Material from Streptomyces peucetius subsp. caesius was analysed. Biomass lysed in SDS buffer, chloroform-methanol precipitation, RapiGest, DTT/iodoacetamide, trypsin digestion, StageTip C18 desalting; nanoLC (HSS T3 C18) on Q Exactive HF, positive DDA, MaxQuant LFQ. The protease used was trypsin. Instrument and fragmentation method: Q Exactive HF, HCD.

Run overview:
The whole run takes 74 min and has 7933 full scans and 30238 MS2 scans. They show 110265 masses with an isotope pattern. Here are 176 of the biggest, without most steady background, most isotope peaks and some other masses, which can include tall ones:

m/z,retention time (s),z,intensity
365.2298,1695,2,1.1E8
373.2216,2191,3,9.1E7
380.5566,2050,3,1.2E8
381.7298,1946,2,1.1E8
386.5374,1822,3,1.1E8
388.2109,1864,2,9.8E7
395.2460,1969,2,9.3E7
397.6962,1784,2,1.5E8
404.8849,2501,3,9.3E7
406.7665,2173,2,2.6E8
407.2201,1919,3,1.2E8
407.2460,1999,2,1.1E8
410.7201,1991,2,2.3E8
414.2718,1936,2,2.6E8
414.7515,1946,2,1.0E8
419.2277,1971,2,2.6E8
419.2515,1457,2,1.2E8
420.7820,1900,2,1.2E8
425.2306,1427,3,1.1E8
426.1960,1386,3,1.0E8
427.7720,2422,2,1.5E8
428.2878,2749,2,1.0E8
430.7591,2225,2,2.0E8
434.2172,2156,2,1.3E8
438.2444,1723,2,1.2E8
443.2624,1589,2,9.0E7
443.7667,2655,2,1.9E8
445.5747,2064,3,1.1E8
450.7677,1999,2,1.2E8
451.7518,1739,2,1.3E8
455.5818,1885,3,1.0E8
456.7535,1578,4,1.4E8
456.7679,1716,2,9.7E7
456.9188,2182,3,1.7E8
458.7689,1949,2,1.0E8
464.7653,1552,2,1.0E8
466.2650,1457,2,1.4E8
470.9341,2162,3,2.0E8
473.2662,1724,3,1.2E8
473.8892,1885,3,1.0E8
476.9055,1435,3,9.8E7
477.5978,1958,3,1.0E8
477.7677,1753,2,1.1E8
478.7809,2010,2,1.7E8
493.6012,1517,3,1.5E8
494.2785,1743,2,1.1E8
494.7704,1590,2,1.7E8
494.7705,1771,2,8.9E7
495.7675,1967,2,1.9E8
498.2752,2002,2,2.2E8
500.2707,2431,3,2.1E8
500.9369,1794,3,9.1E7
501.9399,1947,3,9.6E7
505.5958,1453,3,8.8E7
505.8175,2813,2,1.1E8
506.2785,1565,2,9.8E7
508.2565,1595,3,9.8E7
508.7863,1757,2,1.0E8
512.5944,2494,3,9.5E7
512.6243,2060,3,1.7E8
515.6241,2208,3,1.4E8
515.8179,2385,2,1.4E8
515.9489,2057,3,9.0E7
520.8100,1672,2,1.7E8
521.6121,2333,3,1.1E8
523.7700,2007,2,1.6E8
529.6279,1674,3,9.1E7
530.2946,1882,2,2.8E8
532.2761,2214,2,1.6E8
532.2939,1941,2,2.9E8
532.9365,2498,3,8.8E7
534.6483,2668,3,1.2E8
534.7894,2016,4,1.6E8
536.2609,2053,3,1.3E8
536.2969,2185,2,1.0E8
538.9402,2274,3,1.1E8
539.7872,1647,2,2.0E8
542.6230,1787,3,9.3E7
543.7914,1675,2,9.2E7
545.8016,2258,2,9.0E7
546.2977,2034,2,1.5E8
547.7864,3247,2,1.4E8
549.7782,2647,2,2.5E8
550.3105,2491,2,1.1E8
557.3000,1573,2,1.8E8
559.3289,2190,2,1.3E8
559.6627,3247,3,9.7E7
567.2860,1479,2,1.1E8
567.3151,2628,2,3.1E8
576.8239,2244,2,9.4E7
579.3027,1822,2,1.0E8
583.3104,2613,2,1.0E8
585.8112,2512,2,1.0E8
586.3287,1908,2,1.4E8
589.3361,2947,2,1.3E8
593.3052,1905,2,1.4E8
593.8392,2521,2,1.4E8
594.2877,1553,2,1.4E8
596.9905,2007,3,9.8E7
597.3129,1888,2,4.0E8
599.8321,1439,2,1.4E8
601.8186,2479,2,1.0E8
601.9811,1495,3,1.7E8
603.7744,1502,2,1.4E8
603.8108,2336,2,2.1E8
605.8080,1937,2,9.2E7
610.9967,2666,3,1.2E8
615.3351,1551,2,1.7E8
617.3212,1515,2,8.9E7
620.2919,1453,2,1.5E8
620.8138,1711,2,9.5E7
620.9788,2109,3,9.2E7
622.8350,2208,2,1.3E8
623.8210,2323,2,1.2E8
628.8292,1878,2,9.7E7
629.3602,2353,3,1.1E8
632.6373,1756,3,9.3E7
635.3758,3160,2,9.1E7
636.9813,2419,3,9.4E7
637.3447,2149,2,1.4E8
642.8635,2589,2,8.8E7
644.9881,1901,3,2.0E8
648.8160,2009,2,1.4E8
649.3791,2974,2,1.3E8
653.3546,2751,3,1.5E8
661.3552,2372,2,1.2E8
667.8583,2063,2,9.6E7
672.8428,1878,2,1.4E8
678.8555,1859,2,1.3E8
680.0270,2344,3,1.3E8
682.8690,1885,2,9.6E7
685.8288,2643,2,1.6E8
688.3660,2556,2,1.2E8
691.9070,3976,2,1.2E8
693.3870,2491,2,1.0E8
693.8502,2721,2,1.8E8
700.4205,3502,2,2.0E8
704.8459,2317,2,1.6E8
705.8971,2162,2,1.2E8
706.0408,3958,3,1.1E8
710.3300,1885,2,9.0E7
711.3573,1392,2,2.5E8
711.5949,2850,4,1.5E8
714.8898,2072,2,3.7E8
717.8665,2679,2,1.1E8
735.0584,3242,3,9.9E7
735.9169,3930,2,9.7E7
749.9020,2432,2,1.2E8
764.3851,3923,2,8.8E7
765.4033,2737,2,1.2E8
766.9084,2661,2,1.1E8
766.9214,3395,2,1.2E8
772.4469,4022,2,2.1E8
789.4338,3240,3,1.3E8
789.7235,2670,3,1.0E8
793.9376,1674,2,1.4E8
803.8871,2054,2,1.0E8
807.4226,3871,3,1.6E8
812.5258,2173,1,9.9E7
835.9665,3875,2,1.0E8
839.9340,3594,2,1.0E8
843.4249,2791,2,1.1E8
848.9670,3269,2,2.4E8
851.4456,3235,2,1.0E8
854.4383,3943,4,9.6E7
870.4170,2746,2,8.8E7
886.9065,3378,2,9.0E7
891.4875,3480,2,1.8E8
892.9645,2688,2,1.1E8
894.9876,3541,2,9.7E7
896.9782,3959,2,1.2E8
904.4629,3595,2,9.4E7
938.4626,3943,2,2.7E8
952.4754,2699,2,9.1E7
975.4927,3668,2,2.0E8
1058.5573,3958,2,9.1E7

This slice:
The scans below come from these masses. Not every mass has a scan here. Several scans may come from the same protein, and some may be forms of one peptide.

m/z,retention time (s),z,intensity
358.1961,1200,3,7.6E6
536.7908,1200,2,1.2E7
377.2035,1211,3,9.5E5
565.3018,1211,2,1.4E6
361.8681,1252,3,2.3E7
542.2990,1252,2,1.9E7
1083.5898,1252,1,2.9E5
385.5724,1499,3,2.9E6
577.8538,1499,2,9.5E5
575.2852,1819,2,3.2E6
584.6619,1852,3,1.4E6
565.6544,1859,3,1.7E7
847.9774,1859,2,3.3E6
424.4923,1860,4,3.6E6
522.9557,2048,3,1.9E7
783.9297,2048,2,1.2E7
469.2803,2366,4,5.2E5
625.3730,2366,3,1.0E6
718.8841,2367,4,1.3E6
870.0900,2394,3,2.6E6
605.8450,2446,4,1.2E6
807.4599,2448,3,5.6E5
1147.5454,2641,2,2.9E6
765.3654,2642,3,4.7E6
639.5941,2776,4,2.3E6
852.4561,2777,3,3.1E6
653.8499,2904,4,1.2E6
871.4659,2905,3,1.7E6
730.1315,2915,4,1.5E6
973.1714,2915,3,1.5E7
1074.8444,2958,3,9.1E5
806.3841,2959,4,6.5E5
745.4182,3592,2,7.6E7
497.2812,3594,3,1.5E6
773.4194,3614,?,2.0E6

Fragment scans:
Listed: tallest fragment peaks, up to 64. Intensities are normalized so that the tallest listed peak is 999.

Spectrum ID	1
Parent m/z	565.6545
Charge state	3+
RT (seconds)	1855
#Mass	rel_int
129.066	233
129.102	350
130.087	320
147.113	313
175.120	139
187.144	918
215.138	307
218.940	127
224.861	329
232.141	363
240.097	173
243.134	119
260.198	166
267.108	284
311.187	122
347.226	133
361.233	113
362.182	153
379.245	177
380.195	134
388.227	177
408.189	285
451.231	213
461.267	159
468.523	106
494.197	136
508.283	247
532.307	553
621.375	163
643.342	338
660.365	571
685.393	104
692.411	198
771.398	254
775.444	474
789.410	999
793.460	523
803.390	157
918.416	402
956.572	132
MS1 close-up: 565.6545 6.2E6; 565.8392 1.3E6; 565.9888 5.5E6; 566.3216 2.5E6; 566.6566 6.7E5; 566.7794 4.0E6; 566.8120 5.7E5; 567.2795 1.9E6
Annotated peaks: 147.113 y1 +K, 260.198 y2 +I, 347.226 y3 +S, 461.267 y4 +N, 532.307 y5 +A, 660.365 y6 +Q, 789.410 y7 +E, 379.245 b3 +KIH, 508.283 b4 +E, 621.375 b5 +I, 311.187 b5²⁺, 692.411 b6 +A, 793.460 b7 +T, 129.102 y1-H2O, 130.087 y1-NH3, 643.342 y6-NH3, 771.398 y7-H2O, 361.233 b3-H2O, 775.444 b7-H2O, 388.227 b7-H2O²⁺, 187.144 int TI-CO, 215.138 int TI, 243.134 int EI, 267.108 int HE, 362.182 int IHE-H2O, 380.195 int IHE, 451.231 int HEIA
Possible peptides:
1. KIHEIATIEQANSIK 99%

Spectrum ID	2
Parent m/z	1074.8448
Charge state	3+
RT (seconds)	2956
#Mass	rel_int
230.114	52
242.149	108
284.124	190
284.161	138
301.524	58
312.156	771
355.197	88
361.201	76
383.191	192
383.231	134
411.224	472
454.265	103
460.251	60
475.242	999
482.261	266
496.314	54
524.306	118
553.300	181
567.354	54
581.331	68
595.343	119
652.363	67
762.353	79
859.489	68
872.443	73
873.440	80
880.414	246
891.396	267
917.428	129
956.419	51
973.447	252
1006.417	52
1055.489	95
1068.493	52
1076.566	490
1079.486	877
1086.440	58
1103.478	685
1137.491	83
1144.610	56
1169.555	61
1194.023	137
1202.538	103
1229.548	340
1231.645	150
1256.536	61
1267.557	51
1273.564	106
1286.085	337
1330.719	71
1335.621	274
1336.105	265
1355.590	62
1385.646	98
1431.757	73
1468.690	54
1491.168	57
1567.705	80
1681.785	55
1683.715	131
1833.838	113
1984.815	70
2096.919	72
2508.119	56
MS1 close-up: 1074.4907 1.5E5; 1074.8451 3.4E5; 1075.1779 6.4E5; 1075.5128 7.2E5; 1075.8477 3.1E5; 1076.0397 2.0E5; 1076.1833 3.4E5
Annotated peaks: 361.201 y2 +WR, 475.242 y4 +GG, 762.353 y7 +TAD, 891.396 y8 +E, 1006.417 y9 +D, 1103.478 y10 +P, 1202.538 y11 +V, 1273.564 y12 +A, 880.414 y16²⁺, 973.447 y18²⁺ +AD, 1079.486 y20²⁺ +PD, 1194.023 y22²⁺ +ND, 1229.548 y23²⁺ +A, 1286.085 y24²⁺ +I, 1335.621 y25²⁺ +V, 1491.168 y28²⁺ +PDV, 242.149 b3 +AVA, 553.300 b6 +PDV, 652.363 b7 +V, 1086.440 y10-NH3, 1256.536 y12-NH3, 1567.705 y30-NH3²⁺, 1144.610 b12-H2O, 1833.838 b18-NH3, 917.428 b18-NH3²⁺, 284.124 int APD, 312.156 int PDV, 383.191 int VAPD, 411.224 int PDVV, 524.306 int PDVVI, 595.343 int PDVVIA
Possible peptides:
1. AVAPDVVIANDPDADRC[Carbamidomethyl]AVAVPDETADGGWR 99%

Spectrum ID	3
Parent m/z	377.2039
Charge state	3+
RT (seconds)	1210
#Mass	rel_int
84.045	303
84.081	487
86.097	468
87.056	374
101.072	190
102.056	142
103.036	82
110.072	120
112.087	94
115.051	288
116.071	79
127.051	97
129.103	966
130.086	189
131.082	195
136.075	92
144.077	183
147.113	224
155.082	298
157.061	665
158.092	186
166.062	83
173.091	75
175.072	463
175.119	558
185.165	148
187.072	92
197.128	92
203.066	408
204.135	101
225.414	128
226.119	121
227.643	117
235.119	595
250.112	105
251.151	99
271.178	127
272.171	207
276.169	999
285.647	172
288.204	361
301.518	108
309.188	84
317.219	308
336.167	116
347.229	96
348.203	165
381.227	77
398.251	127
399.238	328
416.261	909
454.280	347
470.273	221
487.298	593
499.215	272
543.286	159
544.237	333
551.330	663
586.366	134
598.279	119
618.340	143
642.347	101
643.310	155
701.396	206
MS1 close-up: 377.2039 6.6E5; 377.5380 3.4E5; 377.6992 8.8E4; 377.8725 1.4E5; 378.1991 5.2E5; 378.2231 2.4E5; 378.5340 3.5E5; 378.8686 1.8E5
Annotated peaks: 175.119 y1 +R, 288.204 y2 +I, 416.261 y3 +Q, 487.298 y4 +A, 586.366 y5 +V, 701.396 y6 +D, 115.051 b2 +GG, 544.237 b5 +EK[Carbamidomethyl]D, 643.310 b6 +V, 158.092 y1-NH3, 271.178 y2-NH3, 398.251 y3-H2O, 399.238 y3-NH3, 470.273 y4-NH3, 87.056 a2, 84.045 imm E-H2O, 86.097 imm L/I, 101.072 imm Q, 102.056 imm E, 112.087 imm R-NH3
Possible peptides:
1. GGEK[Carbamidomethyl]DVAQIR 45%
2. [Carbamidomethyl]-GGEKDVAQIR 20%
3. GGE[Carbamidomethyl]KDVAQIR 10%
Too few site-determining ions to place the modification firmly.

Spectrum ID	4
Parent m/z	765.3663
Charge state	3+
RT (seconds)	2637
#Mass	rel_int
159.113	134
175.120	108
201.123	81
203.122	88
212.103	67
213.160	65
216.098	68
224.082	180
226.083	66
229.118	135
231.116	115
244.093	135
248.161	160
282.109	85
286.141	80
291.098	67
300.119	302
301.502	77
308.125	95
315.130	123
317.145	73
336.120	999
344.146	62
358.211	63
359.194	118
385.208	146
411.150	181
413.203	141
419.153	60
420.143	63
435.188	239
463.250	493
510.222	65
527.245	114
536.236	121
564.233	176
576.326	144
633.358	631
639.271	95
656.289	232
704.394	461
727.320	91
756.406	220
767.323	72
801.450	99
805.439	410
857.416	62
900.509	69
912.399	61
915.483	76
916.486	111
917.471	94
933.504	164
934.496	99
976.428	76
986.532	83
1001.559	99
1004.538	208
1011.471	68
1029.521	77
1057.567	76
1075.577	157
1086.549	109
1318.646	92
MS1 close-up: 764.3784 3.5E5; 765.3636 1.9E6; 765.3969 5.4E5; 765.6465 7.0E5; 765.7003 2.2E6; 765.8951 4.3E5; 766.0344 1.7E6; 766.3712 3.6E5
Annotated peaks: 248.161 y2 +TK, 463.250 y4 +SQ, 633.358 y6 +GL, 704.394 y7 +A, 805.439 y8 +T, 933.504 y9 +Q, 1004.538 y10 +A, 1075.577 y11 +A, 336.120 b3 +DGY, 435.188 b4 +V, 564.233 b5 +E, 976.428 b9, 358.211 y3-H2O, 359.194 y3-NH3, 915.483 y9-H2O, 986.532 y10-H2O, 1057.567 y11-H2O, 857.416 y17-NH3²⁺, 308.125 a3, 536.236 a5, 201.123 int LS, 216.098 int SQ, 226.083 int NE-H2O, 229.118 int VE, 244.093 int NE, 282.109 int PSD-H2O, 300.119 int PSD, 315.130 int NEA, 317.145 int SQT, 413.203 int VEPS, 527.245 int PSDIN, 656.289 int PSDINE
Possible peptides:
1. DGYVEPSDINEAAQTAGLSQTK 99%

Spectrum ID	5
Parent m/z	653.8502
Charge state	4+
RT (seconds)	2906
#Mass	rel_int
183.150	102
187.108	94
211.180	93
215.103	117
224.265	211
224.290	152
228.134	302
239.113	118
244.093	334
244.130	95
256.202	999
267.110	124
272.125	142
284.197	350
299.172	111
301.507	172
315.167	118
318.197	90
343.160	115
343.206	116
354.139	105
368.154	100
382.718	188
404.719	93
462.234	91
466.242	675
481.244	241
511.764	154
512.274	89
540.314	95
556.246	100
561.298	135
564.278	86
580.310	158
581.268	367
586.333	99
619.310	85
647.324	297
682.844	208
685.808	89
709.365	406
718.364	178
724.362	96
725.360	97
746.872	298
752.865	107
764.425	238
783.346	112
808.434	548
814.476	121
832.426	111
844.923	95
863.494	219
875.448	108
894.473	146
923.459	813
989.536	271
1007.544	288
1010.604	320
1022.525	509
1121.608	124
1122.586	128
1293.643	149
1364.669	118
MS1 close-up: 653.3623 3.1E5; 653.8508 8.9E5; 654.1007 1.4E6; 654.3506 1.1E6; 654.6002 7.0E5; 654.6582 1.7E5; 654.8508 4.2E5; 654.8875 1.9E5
Annotated peaks: 466.242 y4, 581.268 y5 +D, 709.365 y6 +K, 808.434 y7 +V, 404.719 y7²⁺, 923.459 y8 +D, 462.234 y8²⁺, 1022.525 y9 +V, 511.764 y9²⁺, 1121.608 y10 +V, 561.298 y10²⁺, 1293.643 y12 +GD, 647.324 y12²⁺, 1364.669 y13 +A, 682.844 y13²⁺, 718.364 y14²⁺ +A, 746.872 y15²⁺ +G, 875.448 y18²⁺ +SGL, 284.197 b2 +[Carbamidomethyl]-II, 318.197 b5²⁺ +LTH, 764.425 b6 +E, 382.718 b6²⁺, 863.494 b7 +V, 1007.544 b9 +SG, 989.536 b9-H2O, 256.202 a2, 187.108 int VS, 215.103 int DV, 228.134 int GLG, 239.113 int TH, 244.093 int AGD, 244.130 int KD, 267.110 int HE, 272.125 int GDV, 299.172 int GLGA, 315.167 int SGLG, 343.160 int AGDV, 368.154 int THE, 481.244 int LTHE
Possible peptides:
1. [Carbamidomethyl]-IILTHEVSGLGAAGDVVDVKDGYAR 60%

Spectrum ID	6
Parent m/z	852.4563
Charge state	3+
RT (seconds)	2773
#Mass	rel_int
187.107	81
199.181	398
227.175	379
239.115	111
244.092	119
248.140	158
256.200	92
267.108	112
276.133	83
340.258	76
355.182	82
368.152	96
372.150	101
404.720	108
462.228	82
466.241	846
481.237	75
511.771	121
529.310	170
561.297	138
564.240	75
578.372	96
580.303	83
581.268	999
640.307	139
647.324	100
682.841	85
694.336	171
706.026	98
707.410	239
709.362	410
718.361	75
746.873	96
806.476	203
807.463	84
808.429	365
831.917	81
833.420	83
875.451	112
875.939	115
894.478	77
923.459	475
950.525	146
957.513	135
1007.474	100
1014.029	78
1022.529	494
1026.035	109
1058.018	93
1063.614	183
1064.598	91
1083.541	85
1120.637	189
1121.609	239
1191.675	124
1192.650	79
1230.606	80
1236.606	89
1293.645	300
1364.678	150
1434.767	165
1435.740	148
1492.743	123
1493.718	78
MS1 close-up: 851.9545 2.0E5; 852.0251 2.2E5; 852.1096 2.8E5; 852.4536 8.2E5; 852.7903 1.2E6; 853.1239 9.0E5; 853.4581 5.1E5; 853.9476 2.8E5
Annotated peaks: 466.241 y4, 581.268 y5 +D, 709.362 y6 +K, 355.182 y6²⁺, 808.429 y7 +V, 404.720 y7²⁺, 923.459 y8 +D, 462.228 y8²⁺, 1022.529 y9 +V, 511.771 y9²⁺, 1121.609 y10 +V, 561.297 y10²⁺, 1236.606 y11 +D, 1293.645 y12 +G, 647.324 y12²⁺, 1364.678 y13 +A, 682.841 y13²⁺, 1435.740 y14 +A, 718.361 y14²⁺, 1492.743 y15 +G, 746.873 y15²⁺, 831.917 y17²⁺ +GL, 875.451 y18²⁺ +S, 1058.018 y21²⁺ +HEV, 227.175 b2 +II, 340.258 b3 +L, 578.372 b5 +TH, 707.410 b6 +E, 806.476 b7 +V, 950.525 b9 +SG, 1063.614 b10 +L, 1120.637 b11 +G, 1191.675 b12 +A, 1434.767 b15 +AGD, 564.240 y5-NH3, 199.181 a2, 187.107 int VS, 239.115 int TH, 244.092 int AGD, 267.108 int HE, 481.237 int LTHE
Possible peptides:
1. IILTHEVSGLGAAGDVVDVKDGYAR 99%

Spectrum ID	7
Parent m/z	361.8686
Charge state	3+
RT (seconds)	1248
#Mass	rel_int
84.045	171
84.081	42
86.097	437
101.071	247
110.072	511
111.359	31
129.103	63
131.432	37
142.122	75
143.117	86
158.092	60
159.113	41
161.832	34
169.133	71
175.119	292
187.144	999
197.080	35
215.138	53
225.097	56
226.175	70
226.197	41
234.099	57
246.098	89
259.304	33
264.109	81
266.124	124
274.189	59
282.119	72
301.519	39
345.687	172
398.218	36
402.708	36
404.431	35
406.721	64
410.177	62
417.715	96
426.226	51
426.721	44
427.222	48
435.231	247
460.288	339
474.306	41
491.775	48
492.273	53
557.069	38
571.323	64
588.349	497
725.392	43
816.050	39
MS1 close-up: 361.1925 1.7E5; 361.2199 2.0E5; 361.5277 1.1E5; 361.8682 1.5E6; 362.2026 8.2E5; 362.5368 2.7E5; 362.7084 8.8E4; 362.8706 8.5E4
Annotated peaks: 175.119 y1 +R, 274.189 y2 +V, 460.288 y4 +VS, 588.349 y5 +Q, 725.392 y6 +H, 406.721 y7²⁺ +S, 435.231 y8²⁺ +G, 491.775 y9²⁺ +L, 215.138 b2 +TL, 158.092 y1-NH3, 571.323 y5-NH3, 426.226 y8-H2O²⁺, 426.721 y8-NH3²⁺, 187.144 a2, 225.097 int SH, 264.109 int GSH-H2O, 266.124 int HQ, 282.119 int GSH, 410.177 int GSHQ, 84.045 imm Q-NH3, 86.097 imm L/I, 101.071 imm Q, 110.072 imm H, 492.273 y9²⁺ iso1
Possible peptides:
1. TLGSHQVSVR 99%

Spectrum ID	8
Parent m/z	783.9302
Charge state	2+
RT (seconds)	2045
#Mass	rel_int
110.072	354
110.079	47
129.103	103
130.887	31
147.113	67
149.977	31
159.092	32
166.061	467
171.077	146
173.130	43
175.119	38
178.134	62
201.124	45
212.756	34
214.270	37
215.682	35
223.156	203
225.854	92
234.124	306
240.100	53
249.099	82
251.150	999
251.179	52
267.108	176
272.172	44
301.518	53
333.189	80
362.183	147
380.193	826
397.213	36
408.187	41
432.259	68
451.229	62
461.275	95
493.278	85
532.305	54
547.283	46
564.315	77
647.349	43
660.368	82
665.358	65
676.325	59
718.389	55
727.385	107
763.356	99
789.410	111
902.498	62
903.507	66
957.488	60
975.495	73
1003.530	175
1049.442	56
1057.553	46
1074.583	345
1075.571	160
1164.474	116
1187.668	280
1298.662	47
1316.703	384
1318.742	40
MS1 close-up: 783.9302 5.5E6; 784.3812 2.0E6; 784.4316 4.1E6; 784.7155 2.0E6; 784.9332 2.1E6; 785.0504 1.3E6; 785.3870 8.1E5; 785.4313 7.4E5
Relative to scan 1, the neutral mass is about 128.10 Da lighter. The peaks in common include that scan's y1, y4, y5, y6 and y7. Moved by the same mass: that scan's b3 to 251.150 (b2 here), b4 to 380.193 (b3 here), b5 to 493.278 (b4 here), b6 to 564.315 (b5 here), b7 to 665.358 (b6 here).
Annotated peaks: 147.113 y1 +K, 461.275 y4 +NSI, 532.305 y5 +A, 660.368 y6 +Q, 789.410 y7 +E, 902.498 y8 +I, 1003.530 y9 +T, 1074.583 y10 +A, 1187.668 y11 +I, 1316.703 y12 +E, 727.385 y13²⁺ +H, 251.150 b2 +IH, 380.193 b3 +E, 493.278 b4 +I, 564.315 b5 +A, 665.358 b6 +T, 129.103 y1-H2O, 1057.553 y10-NH3, 718.389 y13-H2O²⁺, 362.183 b3-H2O, 647.349 b6-H2O, 223.156 a2, 173.130 int SI-CO, 201.124 int SI, 249.099 int HE-H2O, 267.108 int HE, 451.229 int HEIA, 110.072 imm H, 903.507 y8 iso1
Possible peptides:
1. IHEIATIEQANSIK 99%

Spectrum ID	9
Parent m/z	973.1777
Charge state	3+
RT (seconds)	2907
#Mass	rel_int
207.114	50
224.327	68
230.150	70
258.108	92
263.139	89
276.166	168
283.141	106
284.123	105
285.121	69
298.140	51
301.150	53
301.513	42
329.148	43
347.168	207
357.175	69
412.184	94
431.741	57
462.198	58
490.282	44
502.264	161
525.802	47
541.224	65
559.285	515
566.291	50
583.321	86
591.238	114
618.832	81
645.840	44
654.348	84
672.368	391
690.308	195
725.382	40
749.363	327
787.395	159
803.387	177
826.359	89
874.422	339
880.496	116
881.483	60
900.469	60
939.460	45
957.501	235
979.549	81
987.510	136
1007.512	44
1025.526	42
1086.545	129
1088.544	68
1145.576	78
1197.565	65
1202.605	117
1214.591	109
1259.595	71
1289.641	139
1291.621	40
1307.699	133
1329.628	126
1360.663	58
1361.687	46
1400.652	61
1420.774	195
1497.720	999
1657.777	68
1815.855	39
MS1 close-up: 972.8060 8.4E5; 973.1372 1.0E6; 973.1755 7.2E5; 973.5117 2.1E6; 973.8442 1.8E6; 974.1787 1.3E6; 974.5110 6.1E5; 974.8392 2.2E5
Annotated peaks: 276.166 y2 +TR, 502.264 y4 +PE, 559.285 y5 +G, 672.368 y6 +I, 787.395 y7 +D, 900.469 y8 +L, 957.501 y9 +G, 1086.545 y10 +E, 1214.591 y11 +Q, 1329.628 y12 +D, 1400.652 y13 +A, 1497.720 y14 +P, 749.363 y14²⁺, 230.150 b2 +TK, 583.321 b6, 880.496 b9 +PTV, 979.549 b10 +V, 490.282 b10²⁺, 525.802 b11²⁺ +A, 618.832 b13²⁺ +AD, 1307.699 b14 +A, 654.348 b14²⁺, 1420.774 b15 +I, 1197.565 y11-NH3, 566.291 b6-NH3, 431.741 b9-H2O²⁺, 645.840 b14-NH3²⁺, 258.108 int QE, 283.141 int PAN, 284.123 int PAD, 329.148 int AADA, 357.175 int VAAD, 412.184 int PADQ, 541.224 int PADQE
Possible peptides:
1. TKAPANPTVVAADAIPADQEGLDIGPETR 90%

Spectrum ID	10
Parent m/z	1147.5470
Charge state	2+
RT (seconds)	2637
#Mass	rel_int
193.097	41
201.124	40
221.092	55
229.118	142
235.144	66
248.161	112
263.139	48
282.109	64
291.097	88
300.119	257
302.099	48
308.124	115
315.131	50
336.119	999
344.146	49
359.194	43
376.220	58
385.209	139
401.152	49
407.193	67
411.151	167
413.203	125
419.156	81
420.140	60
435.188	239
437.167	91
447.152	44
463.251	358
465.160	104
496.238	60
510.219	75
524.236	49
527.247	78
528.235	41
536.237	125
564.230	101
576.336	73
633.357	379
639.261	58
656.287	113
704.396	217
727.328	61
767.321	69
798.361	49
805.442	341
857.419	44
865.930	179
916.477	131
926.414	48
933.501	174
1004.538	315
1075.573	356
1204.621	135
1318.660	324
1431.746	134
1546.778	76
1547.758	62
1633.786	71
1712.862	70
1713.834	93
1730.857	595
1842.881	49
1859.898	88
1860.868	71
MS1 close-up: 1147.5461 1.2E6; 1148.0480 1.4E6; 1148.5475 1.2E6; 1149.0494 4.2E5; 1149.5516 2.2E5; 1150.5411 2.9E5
Same neutral mass as scan 4, at another charge and at about the same time. Shared peaks include scan 4's y2, y4, y6, y7, y8, y9, y10 and y11.
Annotated peaks: 248.161 y2 +TK, 376.220 y3 +Q, 463.251 y4 +S, 576.336 y5 +L, 633.357 y6 +G, 704.396 y7 +A, 805.442 y8 +T, 933.501 y9 +Q, 1004.538 y10 +A, 1075.573 y11 +A, 1204.621 y12 +E, 1318.660 y13 +N, 1431.746 y14 +I, 1546.778 y15 +D, 1730.857 y17 +PS, 865.930 y17²⁺, 1859.898 y18 +E, 336.119 b3 +DGY, 435.188 b4 +V, 564.230 b5 +E, 359.194 y3-NH3, 916.477 y9-NH3, 1713.834 y17-NH3, 857.419 y17-NH3²⁺, 1842.881 y18-NH3, 308.124 a3, 407.193 a4, 536.237 a5, 193.097 int GY-CO, 201.124 int LS, 221.092 int GY, 229.118 int VE, 235.144 int YV-CO, 263.139 int YV, 282.109 int PSD-H2O, 300.119 int PSD, 315.131 int NEA, 413.203 int VEPS, 527.247 int PSDIN, 656.287 int PSDINE
Possible peptides:
1. DGYVEPSDINEAAQTAGLSQTK 99%

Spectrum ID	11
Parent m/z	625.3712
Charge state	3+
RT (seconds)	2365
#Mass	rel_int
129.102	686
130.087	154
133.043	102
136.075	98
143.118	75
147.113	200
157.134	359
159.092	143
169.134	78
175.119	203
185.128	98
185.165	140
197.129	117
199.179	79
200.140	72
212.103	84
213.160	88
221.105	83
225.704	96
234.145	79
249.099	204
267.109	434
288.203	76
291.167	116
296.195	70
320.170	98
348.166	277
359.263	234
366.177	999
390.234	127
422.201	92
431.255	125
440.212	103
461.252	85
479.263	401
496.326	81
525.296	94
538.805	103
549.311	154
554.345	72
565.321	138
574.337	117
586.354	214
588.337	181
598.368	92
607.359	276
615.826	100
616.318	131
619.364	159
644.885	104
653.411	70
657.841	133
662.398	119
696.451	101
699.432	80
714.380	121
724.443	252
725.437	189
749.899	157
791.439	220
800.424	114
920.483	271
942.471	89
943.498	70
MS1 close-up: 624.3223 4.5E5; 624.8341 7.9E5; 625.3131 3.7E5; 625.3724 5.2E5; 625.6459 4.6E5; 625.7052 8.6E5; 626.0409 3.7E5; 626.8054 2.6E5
Annotated peaks: 147.113 y1 +K, 234.145 y2 +S, 291.167 y3 +G, 390.234 y4 +V, 586.354 y6 +PV, 699.432 y7 +L, 554.345 b6, 653.411 b7 +V, 724.443 b8 +A, 431.255 b9²⁺ +H, 538.805 b11²⁺ +TN, 588.337 b12²⁺ +V, 644.885 b13²⁺ +L, 129.102 y1-H2O, 130.087 y1-NH3, 696.451 a8, 619.364 precursor-H2O³⁺
Possible peptides:
1. RLGAVGVAHTNVLPVVGSK 99%

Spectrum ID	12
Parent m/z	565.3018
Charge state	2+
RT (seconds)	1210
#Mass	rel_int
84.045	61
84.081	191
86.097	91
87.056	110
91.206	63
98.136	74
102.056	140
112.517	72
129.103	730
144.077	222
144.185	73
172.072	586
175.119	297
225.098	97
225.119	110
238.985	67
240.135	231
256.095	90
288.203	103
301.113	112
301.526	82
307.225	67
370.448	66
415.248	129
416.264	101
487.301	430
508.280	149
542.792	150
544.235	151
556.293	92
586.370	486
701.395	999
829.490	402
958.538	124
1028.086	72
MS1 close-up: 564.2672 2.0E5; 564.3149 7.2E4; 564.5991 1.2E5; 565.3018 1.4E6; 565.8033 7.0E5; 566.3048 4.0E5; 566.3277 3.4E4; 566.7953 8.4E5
Annotated peaks: 175.119 y1 +R, 288.203 y2 +I, 416.264 y3 +Q, 487.301 y4 +A, 586.370 y5 +V, 701.395 y6 +D, 829.490 y7 +K, 415.248 y7²⁺, 958.538 y8 +E, 508.280 y9²⁺ +G, 172.072 b2 +[Carbamidomethyl]-GG, 301.113 b3 +E, 544.235 b5 +KD, 87.056 a1, 144.077 a2, 556.293 precursor-H2O²⁺, 84.045 imm E-H2O, 84.081 imm K-NH3, 86.097 imm L/I, 102.056 imm E
Possible peptides:
1. [Carbamidomethyl]-GGEKDVAQIR 90%

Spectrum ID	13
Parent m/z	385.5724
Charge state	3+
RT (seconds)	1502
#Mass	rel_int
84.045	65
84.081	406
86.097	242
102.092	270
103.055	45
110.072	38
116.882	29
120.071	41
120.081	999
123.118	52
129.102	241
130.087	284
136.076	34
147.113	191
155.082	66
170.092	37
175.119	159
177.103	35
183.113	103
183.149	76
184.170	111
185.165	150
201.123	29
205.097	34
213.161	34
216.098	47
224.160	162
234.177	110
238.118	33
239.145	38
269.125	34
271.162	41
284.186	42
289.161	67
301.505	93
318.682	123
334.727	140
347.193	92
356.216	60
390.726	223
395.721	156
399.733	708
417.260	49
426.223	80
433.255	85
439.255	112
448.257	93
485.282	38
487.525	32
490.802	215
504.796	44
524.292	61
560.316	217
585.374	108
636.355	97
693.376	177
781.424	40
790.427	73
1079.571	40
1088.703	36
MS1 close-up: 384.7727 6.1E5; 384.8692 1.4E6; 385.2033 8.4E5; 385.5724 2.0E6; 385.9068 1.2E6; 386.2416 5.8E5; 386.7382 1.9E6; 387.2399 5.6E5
Annotated peaks: 147.113 y1 +K, 271.162 b4²⁺, 356.216 b6²⁺ +LG, 399.733 b7²⁺ +S, 448.257 b8²⁺ +P, 504.796 b9²⁺ +I, 129.102 y1-H2O, 130.087 y1-NH3, 490.802 y9-H2O²⁺, 524.292 b4-NH3, 781.424 b7-NH3, 390.726 b7-H2O²⁺, 439.255 b8-H2O²⁺, 84.045 imm E-H2O, 84.081 imm K-NH3, 86.097 imm L/I
Possible peptides:
1. RRVELGSPIK 85%

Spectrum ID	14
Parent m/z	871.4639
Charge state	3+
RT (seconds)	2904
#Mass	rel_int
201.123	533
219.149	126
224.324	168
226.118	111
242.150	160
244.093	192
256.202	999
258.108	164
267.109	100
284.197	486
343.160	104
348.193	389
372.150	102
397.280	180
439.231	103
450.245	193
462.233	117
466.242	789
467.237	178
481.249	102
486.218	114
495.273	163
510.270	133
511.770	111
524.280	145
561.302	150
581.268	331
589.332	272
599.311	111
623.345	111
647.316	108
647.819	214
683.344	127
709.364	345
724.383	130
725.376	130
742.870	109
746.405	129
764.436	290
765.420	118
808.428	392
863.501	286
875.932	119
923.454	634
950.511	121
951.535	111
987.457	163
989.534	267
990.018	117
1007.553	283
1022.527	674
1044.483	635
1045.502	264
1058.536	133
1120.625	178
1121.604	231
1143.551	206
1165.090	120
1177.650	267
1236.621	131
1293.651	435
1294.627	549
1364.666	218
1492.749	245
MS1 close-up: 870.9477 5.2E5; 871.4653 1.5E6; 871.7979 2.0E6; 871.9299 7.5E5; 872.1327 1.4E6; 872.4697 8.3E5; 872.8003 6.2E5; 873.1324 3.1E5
Against scan 6, the neutral mass is about 57.02 Da heavier. Shared peaks include scan 6's y9²⁺, y10, y10²⁺, y11, y12, y12²⁺, y13 and y15. Shifted by that mass: scan 6's b2 to 284.197, b3 to 397.280, b6 to 764.436, b7 to 863.501, b9 to 1007.553.
Annotated peaks: 466.242 y4, 581.268 y5 +D, 709.364 y6 +K, 808.428 y7 +V, 923.454 y8 +D, 462.233 y8²⁺, 1022.527 y9 +V, 511.770 y9²⁺, 1121.604 y10 +V, 561.302 y10²⁺, 1236.621 y11 +D, 1293.651 y12 +G, 647.316 y12²⁺, 1364.666 y13 +A, 1492.749 y15 +GA, 1165.090 y23²⁺, 284.197 b2 +[Carbamidomethyl]-II, 397.280 b3 +L, 764.436 b6 +THE, 863.501 b7 +V, 1007.553 b9 +SG, 1120.625 b10 +L, 1177.650 b11 +G, 589.332 b11²⁺, 746.405 b15²⁺, 989.534 b9-H2O, 495.273 b9-H2O²⁺, 256.202 a2, 242.150 int LGA, 244.093 int AGD, 267.109 int HE, 343.160 int AGDV
Possible peptides:
1. [Carbamidomethyl]-IILTHEVSGLGAAGDVVDVKDGYAR 65%

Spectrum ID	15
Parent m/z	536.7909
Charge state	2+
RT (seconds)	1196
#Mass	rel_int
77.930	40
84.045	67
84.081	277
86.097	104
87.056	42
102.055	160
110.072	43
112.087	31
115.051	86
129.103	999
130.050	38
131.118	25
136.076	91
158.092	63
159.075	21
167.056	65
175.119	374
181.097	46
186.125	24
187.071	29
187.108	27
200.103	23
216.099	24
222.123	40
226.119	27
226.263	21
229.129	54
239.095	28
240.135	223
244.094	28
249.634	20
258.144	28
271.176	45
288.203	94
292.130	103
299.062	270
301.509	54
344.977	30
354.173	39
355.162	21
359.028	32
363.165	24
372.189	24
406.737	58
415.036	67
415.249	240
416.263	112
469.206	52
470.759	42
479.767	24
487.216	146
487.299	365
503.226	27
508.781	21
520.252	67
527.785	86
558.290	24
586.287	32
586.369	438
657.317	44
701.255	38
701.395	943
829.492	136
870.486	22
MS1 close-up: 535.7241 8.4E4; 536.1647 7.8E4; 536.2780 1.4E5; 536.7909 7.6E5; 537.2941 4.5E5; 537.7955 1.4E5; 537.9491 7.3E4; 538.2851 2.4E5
Relative to scan 12, this peptide measures about 57.02 Da lighter. Recurring here: that scan's y1, y2, y3, y4, y5, y6, y7 and y7²⁺. Shifted by that mass, divided by the ion's charge: that scan's b2 to 115.051, b3 to 244.094, b5 to 487.216, y9²⁺ to 479.767 (y8²⁺ here).
Annotated peaks: 175.119 y1 +R, 288.203 y2 +I, 416.263 y3 +Q, 487.299 y4 +A, 586.369 y5 +V, 701.395 y6 +D, 829.492 y7 +K, 415.249 y7²⁺, 479.767 y8²⁺ +E, 115.051 b2 +GG, 244.094 b3 +E, 372.189 b4 +K, 487.216 b5 +D, 586.287 b6 +V, 657.317 b7 +A, 158.092 y1-NH3, 271.176 y2-NH3, 406.737 y7-NH3²⁺, 355.162 b4-NH3, 469.206 b5-H2O, 87.056 a2, 216.099 a3, 558.290 a6, 527.785 precursor-H2O²⁺, 159.075 int GE-CO, 187.071 int GE, 200.103 int AQ, 240.135 int EK-H2O, 258.144 int EK, 84.045 imm E-H2O, 84.081 imm K-NH3, 86.097 imm L/I, 102.055 imm E, 112.087 imm R-NH3
Possible peptides:
1. GGEKDVAQIR 99%

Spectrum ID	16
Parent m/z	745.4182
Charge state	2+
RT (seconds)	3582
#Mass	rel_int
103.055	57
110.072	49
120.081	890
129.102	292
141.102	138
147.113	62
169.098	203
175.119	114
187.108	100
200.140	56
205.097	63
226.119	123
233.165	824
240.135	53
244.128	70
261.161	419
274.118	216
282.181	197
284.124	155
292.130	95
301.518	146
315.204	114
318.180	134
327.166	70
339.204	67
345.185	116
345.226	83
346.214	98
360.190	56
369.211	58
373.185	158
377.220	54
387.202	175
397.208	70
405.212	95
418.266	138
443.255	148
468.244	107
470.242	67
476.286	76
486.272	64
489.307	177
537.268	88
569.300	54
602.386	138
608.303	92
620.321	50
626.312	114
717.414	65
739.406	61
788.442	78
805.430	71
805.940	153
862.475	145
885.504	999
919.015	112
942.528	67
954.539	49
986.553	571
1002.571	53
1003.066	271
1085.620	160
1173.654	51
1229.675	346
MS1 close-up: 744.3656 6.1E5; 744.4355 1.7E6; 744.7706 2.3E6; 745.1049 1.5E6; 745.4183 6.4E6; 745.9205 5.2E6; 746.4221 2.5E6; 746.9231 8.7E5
Annotated peaks: 147.113 y1 +K, 418.266 y4 +SAI, 489.307 y5 +A, 602.386 y6 +I, 717.414 y7 +D, 788.442 y8 +A, 885.504 y9 +P, 443.255 y9²⁺, 986.553 y10 +T, 1085.620 y11 +V, 1229.675 y13 +GS, 261.161 b2 +LF, 318.180 b3 +G, 405.212 b4 +S, 129.102 y1-H2O, 387.202 b4-H2O, 486.272 b5-H2O, 233.165 a2, 377.220 a4, 141.102 int PA-CO, 169.098 int PA, 187.108 int SV, 205.097 int FG, 226.119 int GSV-H2O, 244.128 int GSV, 274.118 int FGS-H2O, 284.124 int PAD, 292.130 int FGS, 369.211 int VTPA, 397.208 int PADI, 468.244 int PADIA, 120.081 imm F
Possible peptides:
1. LFGSVTPADIASAIK 99%

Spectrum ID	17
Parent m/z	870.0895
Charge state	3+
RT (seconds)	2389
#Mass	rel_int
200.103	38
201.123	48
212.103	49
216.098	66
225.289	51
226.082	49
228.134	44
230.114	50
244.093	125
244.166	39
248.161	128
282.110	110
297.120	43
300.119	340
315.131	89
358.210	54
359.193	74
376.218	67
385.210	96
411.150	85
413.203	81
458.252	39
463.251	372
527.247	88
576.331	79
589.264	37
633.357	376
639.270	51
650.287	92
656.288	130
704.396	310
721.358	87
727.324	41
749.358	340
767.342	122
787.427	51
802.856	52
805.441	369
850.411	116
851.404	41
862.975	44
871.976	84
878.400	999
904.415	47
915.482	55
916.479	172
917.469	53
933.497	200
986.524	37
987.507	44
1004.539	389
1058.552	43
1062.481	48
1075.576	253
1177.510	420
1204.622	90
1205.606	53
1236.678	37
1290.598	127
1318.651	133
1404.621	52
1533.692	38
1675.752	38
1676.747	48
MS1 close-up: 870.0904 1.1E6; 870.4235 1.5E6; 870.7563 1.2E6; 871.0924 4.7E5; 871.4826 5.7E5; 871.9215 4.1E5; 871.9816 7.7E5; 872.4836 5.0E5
Compared with scan 10, the neutral mass is about 314.17 Da heavier. Recurring here: that scan's y6, y7, y8, y9, y10, y11, y12 and y13. Moved by the same mass: that scan's b3 to 650.287 (b6 here), b4 to 749.358 (b7 here), b5 to 878.400 (b8 here).
Annotated peaks: 248.161 y2 +TK, 376.218 y3 +Q, 463.251 y4 +S, 576.331 y5 +L, 633.357 y6 +G, 704.396 y7 +A, 805.441 y8 +T, 933.497 y9 +Q, 1004.539 y10 +A, 1075.576 y11 +A, 1204.622 y12 +E, 1318.651 y13 +N, 650.287 b6, 749.358 b7 +V, 878.400 b8 +E, 1062.481 b10 +PS, 1177.510 b11 +D, 589.264 b11²⁺, 1290.598 b12 +I, 1404.621 b13 +N, 1533.692 b14 +E, 767.342 b14²⁺, 802.856 b15²⁺ +A, 1675.752 b16 +A, 358.210 y3-H2O, 359.193 y3-NH3, 787.427 y8-H2O, 915.482 y9-H2O, 916.479 y9-NH3, 458.252 y9-H2O²⁺, 986.524 y10-H2O, 987.507 y10-NH3, 1058.552 y11-NH3, 721.358 a7, 850.411 a8, 200.103 int AQ, 201.123 int LS, 212.103 int QT-H2O, 216.098 int SQ, 226.082 int NE-H2O, 228.134 int IN, 230.114 int QT, 244.093 int NE, 282.110 int PSD-H2O, 297.120 int NEA-H2O, 300.119 int PSD, 315.131 int NEA, 413.203 int VEPS, 527.247 int PSDIN, 656.288 int PSDINE, 1676.747 b16 iso1
Possible peptides:
1. TGRDGYVEPSDINEAAQTAGLSQTK 99%

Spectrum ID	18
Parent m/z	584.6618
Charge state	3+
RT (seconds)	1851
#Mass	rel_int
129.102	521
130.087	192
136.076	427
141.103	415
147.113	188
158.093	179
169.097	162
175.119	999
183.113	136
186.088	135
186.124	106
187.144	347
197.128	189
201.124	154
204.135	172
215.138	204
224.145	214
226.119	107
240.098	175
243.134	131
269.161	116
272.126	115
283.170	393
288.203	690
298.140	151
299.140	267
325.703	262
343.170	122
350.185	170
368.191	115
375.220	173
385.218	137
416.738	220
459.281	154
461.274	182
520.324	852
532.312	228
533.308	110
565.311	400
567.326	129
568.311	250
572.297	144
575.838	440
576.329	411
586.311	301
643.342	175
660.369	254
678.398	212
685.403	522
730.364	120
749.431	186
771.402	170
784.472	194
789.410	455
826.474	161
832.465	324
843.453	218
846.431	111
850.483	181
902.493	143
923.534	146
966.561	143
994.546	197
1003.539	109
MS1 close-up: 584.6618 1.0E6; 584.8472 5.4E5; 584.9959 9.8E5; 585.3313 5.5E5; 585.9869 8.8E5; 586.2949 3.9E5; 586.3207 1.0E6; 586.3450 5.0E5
Annotated peaks: 147.113 y1 +K, 461.274 y4 +NSI, 532.312 y5 +A, 660.369 y6 +Q, 789.410 y7 +E, 902.493 y8 +I, 1003.539 y9 +T, 565.311 b4, 678.398 b5 +I, 749.431 b6 +A, 375.220 b6²⁺, 850.483 b7 +T, 129.102 y1-H2O, 130.087 y1-NH3, 643.342 y6-NH3, 771.402 y7-H2O, 141.103 b2-H2O²⁺, 832.465 b7-H2O, 416.738 b7-H2O²⁺
Possible peptides:
1. K[Carbamidomethyl]IHEIATIEQANSIK 45%
2. [Carbamidomethyl]-KIHEIATIEQANSIK 40%
Too few site-determining ions to place the modification firmly.

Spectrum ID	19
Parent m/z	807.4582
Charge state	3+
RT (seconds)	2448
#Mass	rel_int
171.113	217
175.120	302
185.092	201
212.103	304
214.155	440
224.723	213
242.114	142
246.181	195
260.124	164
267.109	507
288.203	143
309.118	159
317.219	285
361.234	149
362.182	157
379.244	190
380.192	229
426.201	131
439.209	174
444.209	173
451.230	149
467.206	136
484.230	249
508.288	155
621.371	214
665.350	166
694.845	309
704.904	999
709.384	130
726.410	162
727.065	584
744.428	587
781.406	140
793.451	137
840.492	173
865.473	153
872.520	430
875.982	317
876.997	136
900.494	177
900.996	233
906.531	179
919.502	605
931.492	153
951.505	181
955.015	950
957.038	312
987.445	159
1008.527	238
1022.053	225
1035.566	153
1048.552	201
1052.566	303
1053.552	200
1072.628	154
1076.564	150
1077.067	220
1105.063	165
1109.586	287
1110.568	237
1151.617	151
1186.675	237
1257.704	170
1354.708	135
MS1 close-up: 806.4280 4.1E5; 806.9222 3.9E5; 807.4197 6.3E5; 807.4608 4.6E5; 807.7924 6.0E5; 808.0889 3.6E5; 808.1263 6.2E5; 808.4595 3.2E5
Compared with scan 1, the neutral mass is about 725.41 Da heavier. Shared peaks include scan 1's b3, b4, b5 and b7. Moved by the same mass: scan 1's y1 to 872.520 (y8 here), y3 to 1072.628 (y10 here), y4 to 1186.675 (y11 here), y5 to 1257.704 (y12 here).
Annotated peaks: 246.181 y2 +VK, 317.219 y3 +A, 744.428 y7, 872.520 y8 +K, 1072.628 y10 +SI, 1186.675 y11 +N, 1257.704 y12 +A, 900.494 y17²⁺, 957.038 y18²⁺ +I, 727.065 y20³⁺ +HE, 379.244 b3 +KIH, 508.288 b4 +E, 621.371 b5 +I, 793.451 b7 +AT, 906.531 b8 +I, 1035.566 b9 +E, 931.492 b17²⁺, 1052.566 b19²⁺ +LE, 726.410 y7-H2O, 361.234 b3-H2O, 709.384 b13-H2O²⁺, 362.182 int IHE-H2O, 380.192 int IHE, 451.230 int HEIA, 900.996 y17²⁺ iso1
Possible peptides:
1. KIHEIATIEQANSIKGQLEAVK 99%

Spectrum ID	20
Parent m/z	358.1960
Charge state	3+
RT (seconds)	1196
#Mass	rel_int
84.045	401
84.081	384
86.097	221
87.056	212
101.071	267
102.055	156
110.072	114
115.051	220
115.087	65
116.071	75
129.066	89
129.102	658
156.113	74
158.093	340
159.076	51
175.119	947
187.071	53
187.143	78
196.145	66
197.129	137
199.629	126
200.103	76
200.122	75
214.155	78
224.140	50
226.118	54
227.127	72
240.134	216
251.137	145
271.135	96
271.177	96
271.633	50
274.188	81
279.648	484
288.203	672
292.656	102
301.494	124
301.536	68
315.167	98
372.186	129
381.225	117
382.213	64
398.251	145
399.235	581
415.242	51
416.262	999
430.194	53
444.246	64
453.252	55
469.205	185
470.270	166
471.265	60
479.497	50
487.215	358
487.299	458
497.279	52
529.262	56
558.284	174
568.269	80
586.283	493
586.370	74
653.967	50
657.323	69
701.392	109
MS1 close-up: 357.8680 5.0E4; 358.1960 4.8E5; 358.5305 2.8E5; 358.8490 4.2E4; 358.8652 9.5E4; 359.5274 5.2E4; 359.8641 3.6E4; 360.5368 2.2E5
The same neutral mass as scan 15, at another charge and at about the same time. Recurring here: scan 15's b7, y1, y2, y3, y4, y5, y6 and y7²⁺.
Annotated peaks: 175.119 y1 +R, 288.203 y2 +I, 416.262 y3 +Q, 487.299 y4 +A, 586.370 y5 +V, 701.392 y6 +D, 415.242 y7²⁺ +K, 115.051 b2 +GG, 372.186 b4 +EK, 487.215 b5 +D, 586.283 b6 +V, 657.323 b7 +A, 158.093 y1-NH3, 271.177 y2-NH3, 398.251 y3-H2O, 399.235 y3-NH3, 200.122 y3-NH3²⁺, 470.270 y4-NH3, 469.205 b5-H2O, 568.269 b6-H2O, 87.056 a2, 558.284 a6, 159.076 int GE-CO, 187.071 int GE, 200.103 int AQ, 315.167 int GEK, 430.194 int GEKD, 84.045 imm E-H2O, 84.081 imm K-NH3, 86.097 imm L/I, 101.071 imm Q, 102.055 imm E
Possible peptides:
1. GGEKDVAQIR 99%

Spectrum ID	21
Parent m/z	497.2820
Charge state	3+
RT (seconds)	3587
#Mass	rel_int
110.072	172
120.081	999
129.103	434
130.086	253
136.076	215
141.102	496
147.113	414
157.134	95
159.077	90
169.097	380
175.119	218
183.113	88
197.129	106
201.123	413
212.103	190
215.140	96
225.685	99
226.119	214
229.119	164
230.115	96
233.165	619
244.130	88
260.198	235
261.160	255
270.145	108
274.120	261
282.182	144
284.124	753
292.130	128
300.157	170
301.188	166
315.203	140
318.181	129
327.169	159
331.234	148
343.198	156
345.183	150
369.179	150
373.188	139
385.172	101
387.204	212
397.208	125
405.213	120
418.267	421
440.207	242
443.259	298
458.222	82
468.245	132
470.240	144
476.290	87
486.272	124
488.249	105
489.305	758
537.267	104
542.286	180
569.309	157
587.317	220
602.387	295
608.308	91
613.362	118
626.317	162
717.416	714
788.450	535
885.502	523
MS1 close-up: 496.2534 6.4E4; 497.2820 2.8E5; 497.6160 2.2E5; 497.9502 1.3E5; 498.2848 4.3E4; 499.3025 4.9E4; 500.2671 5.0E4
Same neutral mass as scan 16, at another charge and at about the same time. The peaks in common include scan 16's y1, y4, y5, y6, y7, y8, y9 and y9²⁺.
Annotated peaks: 147.113 y1 +K, 260.198 y2 +I, 331.234 y3 +A, 418.267 y4 +S, 489.305 y5 +A, 602.387 y6 +I, 717.416 y7 +D, 788.450 y8 +A, 885.502 y9 +P, 443.259 y9²⁺, 261.160 b2 +LF, 318.181 b3 +G, 405.213 b4 +S, 129.103 y1-H2O, 130.086 y1-NH3, 201.123 y4-NH3²⁺, 387.204 b4-H2O, 486.272 b5-H2O, 587.317 b6-H2O, 233.165 a2, 141.102 int PA-CO, 159.077 int AS, 169.097 int PA, 212.103 int ASA-H2O, 226.119 int GSV-H2O, 229.119 int DI, 230.115 int ASA, 244.130 int GSV, 270.145 int TPA, 274.120 int FGS-H2O, 284.124 int PAD, 292.130 int FGS, 300.157 int ADI, 343.198 int IASA, 385.172 int TPAD, 397.208 int PADI, 468.245 int PADIA, 120.081 imm F
Possible peptides:
1. LFGSVTPADIASAIK 99%

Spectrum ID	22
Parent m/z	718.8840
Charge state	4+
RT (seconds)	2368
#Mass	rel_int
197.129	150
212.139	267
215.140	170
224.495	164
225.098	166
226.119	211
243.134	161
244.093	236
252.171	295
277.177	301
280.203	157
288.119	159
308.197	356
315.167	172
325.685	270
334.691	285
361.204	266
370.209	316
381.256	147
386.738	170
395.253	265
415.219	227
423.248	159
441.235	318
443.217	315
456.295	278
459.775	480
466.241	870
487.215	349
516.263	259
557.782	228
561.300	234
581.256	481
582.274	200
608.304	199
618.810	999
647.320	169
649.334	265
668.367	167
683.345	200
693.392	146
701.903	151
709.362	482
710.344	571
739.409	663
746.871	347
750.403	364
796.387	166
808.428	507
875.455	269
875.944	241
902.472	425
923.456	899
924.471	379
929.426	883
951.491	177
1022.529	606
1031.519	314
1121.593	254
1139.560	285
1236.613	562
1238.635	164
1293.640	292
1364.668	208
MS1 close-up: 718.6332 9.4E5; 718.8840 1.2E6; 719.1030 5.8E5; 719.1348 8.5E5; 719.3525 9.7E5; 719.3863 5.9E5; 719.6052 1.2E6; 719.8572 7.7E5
Compared with scan 6, the neutral mass is about 317.16 Da heavier. Recurring here: scan 6's y9, y10, y10²⁺, y11, y12, y12²⁺, y13 and y15²⁺.
Annotated peaks: 466.241 y4, 709.362 y6 +KD, 808.428 y7 +V, 923.456 y8 +D, 1022.529 y9 +V, 1121.593 y10 +V, 561.300 y10²⁺, 1236.613 y11 +D, 618.810 y11²⁺, 1293.640 y12 +G, 647.320 y12²⁺, 1364.668 y13 +A, 746.871 y15²⁺ +GA, 244.093 int AGD, 315.167 int SGLG
Possible peptides:
1. [Acetyl]-M[Oxidation]KIILTHEVSGLGAAGDVVDVKDGYAR 90%

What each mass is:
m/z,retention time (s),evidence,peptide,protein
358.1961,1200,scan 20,GGEKDVAQIR,rplI
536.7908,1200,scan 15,GGEKDVAQIR,rplI
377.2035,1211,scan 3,GGEK[Carbamidomethyl]DVAQIR (only a guess),"rplI, if the peptide is right"
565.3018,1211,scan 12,[Carbamidomethyl]-GGEKDVAQIR,rplI
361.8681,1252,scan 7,TLGSHQVSVR,rplI
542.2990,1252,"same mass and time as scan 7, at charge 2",TLGSHQVSVR,rplI
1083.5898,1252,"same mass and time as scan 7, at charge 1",TLGSHQVSVR,rplI
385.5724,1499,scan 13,RRVELGSPIK,rplI
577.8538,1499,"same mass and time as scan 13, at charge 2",RRVELGSPIK,rplI
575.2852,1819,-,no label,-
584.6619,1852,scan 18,K[Carbamidomethyl]IHEIATIEQANSIK (site uncertain),rplI
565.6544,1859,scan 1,KIHEIATIEQANSIK,rplI
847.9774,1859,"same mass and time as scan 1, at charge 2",KIHEIATIEQANSIK,rplI
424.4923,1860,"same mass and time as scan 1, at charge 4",KIHEIATIEQANSIK,rplI
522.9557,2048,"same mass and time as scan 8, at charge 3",IHEIATIEQANSIK,rplI
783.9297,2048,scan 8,IHEIATIEQANSIK,rplI
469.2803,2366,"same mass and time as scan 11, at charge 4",RLGAVGVAHTNVLPVVGSK,-
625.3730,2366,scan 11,RLGAVGVAHTNVLPVVGSK,-
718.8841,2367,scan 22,[Acetyl]-M[Oxidation]KIILTHEVSGLGAAGDVVDVKDGYAR,rplI
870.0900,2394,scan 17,TGRDGYVEPSDINEAAQTAGLSQTK,DUF3052 domain-containing protein (A0ABY6I4L4)
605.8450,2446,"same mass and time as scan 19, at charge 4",KIHEIATIEQANSIKGQLEAVK,rplI
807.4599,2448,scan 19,KIHEIATIEQANSIKGQLEAVK,rplI
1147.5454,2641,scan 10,DGYVEPSDINEAAQTAGLSQTK,DUF3052 domain-containing protein (A0ABY6I4L4)
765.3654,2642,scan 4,DGYVEPSDINEAAQTAGLSQTK,DUF3052 domain-containing protein (A0ABY6I4L4)
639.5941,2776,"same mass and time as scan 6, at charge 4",IILTHEVSGLGAAGDVVDVKDGYAR,rplI
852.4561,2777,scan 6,IILTHEVSGLGAAGDVVDVKDGYAR,rplI
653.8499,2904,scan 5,[Carbamidomethyl]-IILTHEVSGLGAAGDVVDVKDGYAR (uncertain),"rplI, if the peptide is right"
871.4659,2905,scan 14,[Carbamidomethyl]-IILTHEVSGLGAAGDVVDVKDGYAR (uncertain),"rplI, if the peptide is right"
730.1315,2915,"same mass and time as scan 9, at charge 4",TKAPANPTVVAADAIPADQEGLDIGPETR,-
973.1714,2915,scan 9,TKAPANPTVVAADAIPADQEGLDIGPETR,-
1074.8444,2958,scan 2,AVAPDVVIANDPDADRC[Carbamidomethyl]AVAVPDETADGGWR,-
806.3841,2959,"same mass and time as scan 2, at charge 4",AVAPDVVIANDPDADRC[Carbamidomethyl]AVAVPDETADGGWR,-
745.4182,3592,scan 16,LFGSVTPADIASAIK,rplI
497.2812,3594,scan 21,LFGSVTPADIASAIK,rplI
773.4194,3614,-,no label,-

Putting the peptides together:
- Scans 1, 6, 7, 8, 12, 13, 15, 16, 18, 19, 20, 21 and 22: 9 peptides of Large ribosomal subunit protein bL9 (rplI, A0ABY6IBA9). These scans cover residues 1-27, 42-51, 55-76, 89-103 and 113-132 of its 148 residues. Scans 3, 5 and 14 may belong here too.
- Scans 4, 10 and 17: 2 peptides of DUF3052 domain-containing protein (OGH68_10710, A0ABY6I4L4). These scans cover residues 98-122 of its 146 residues.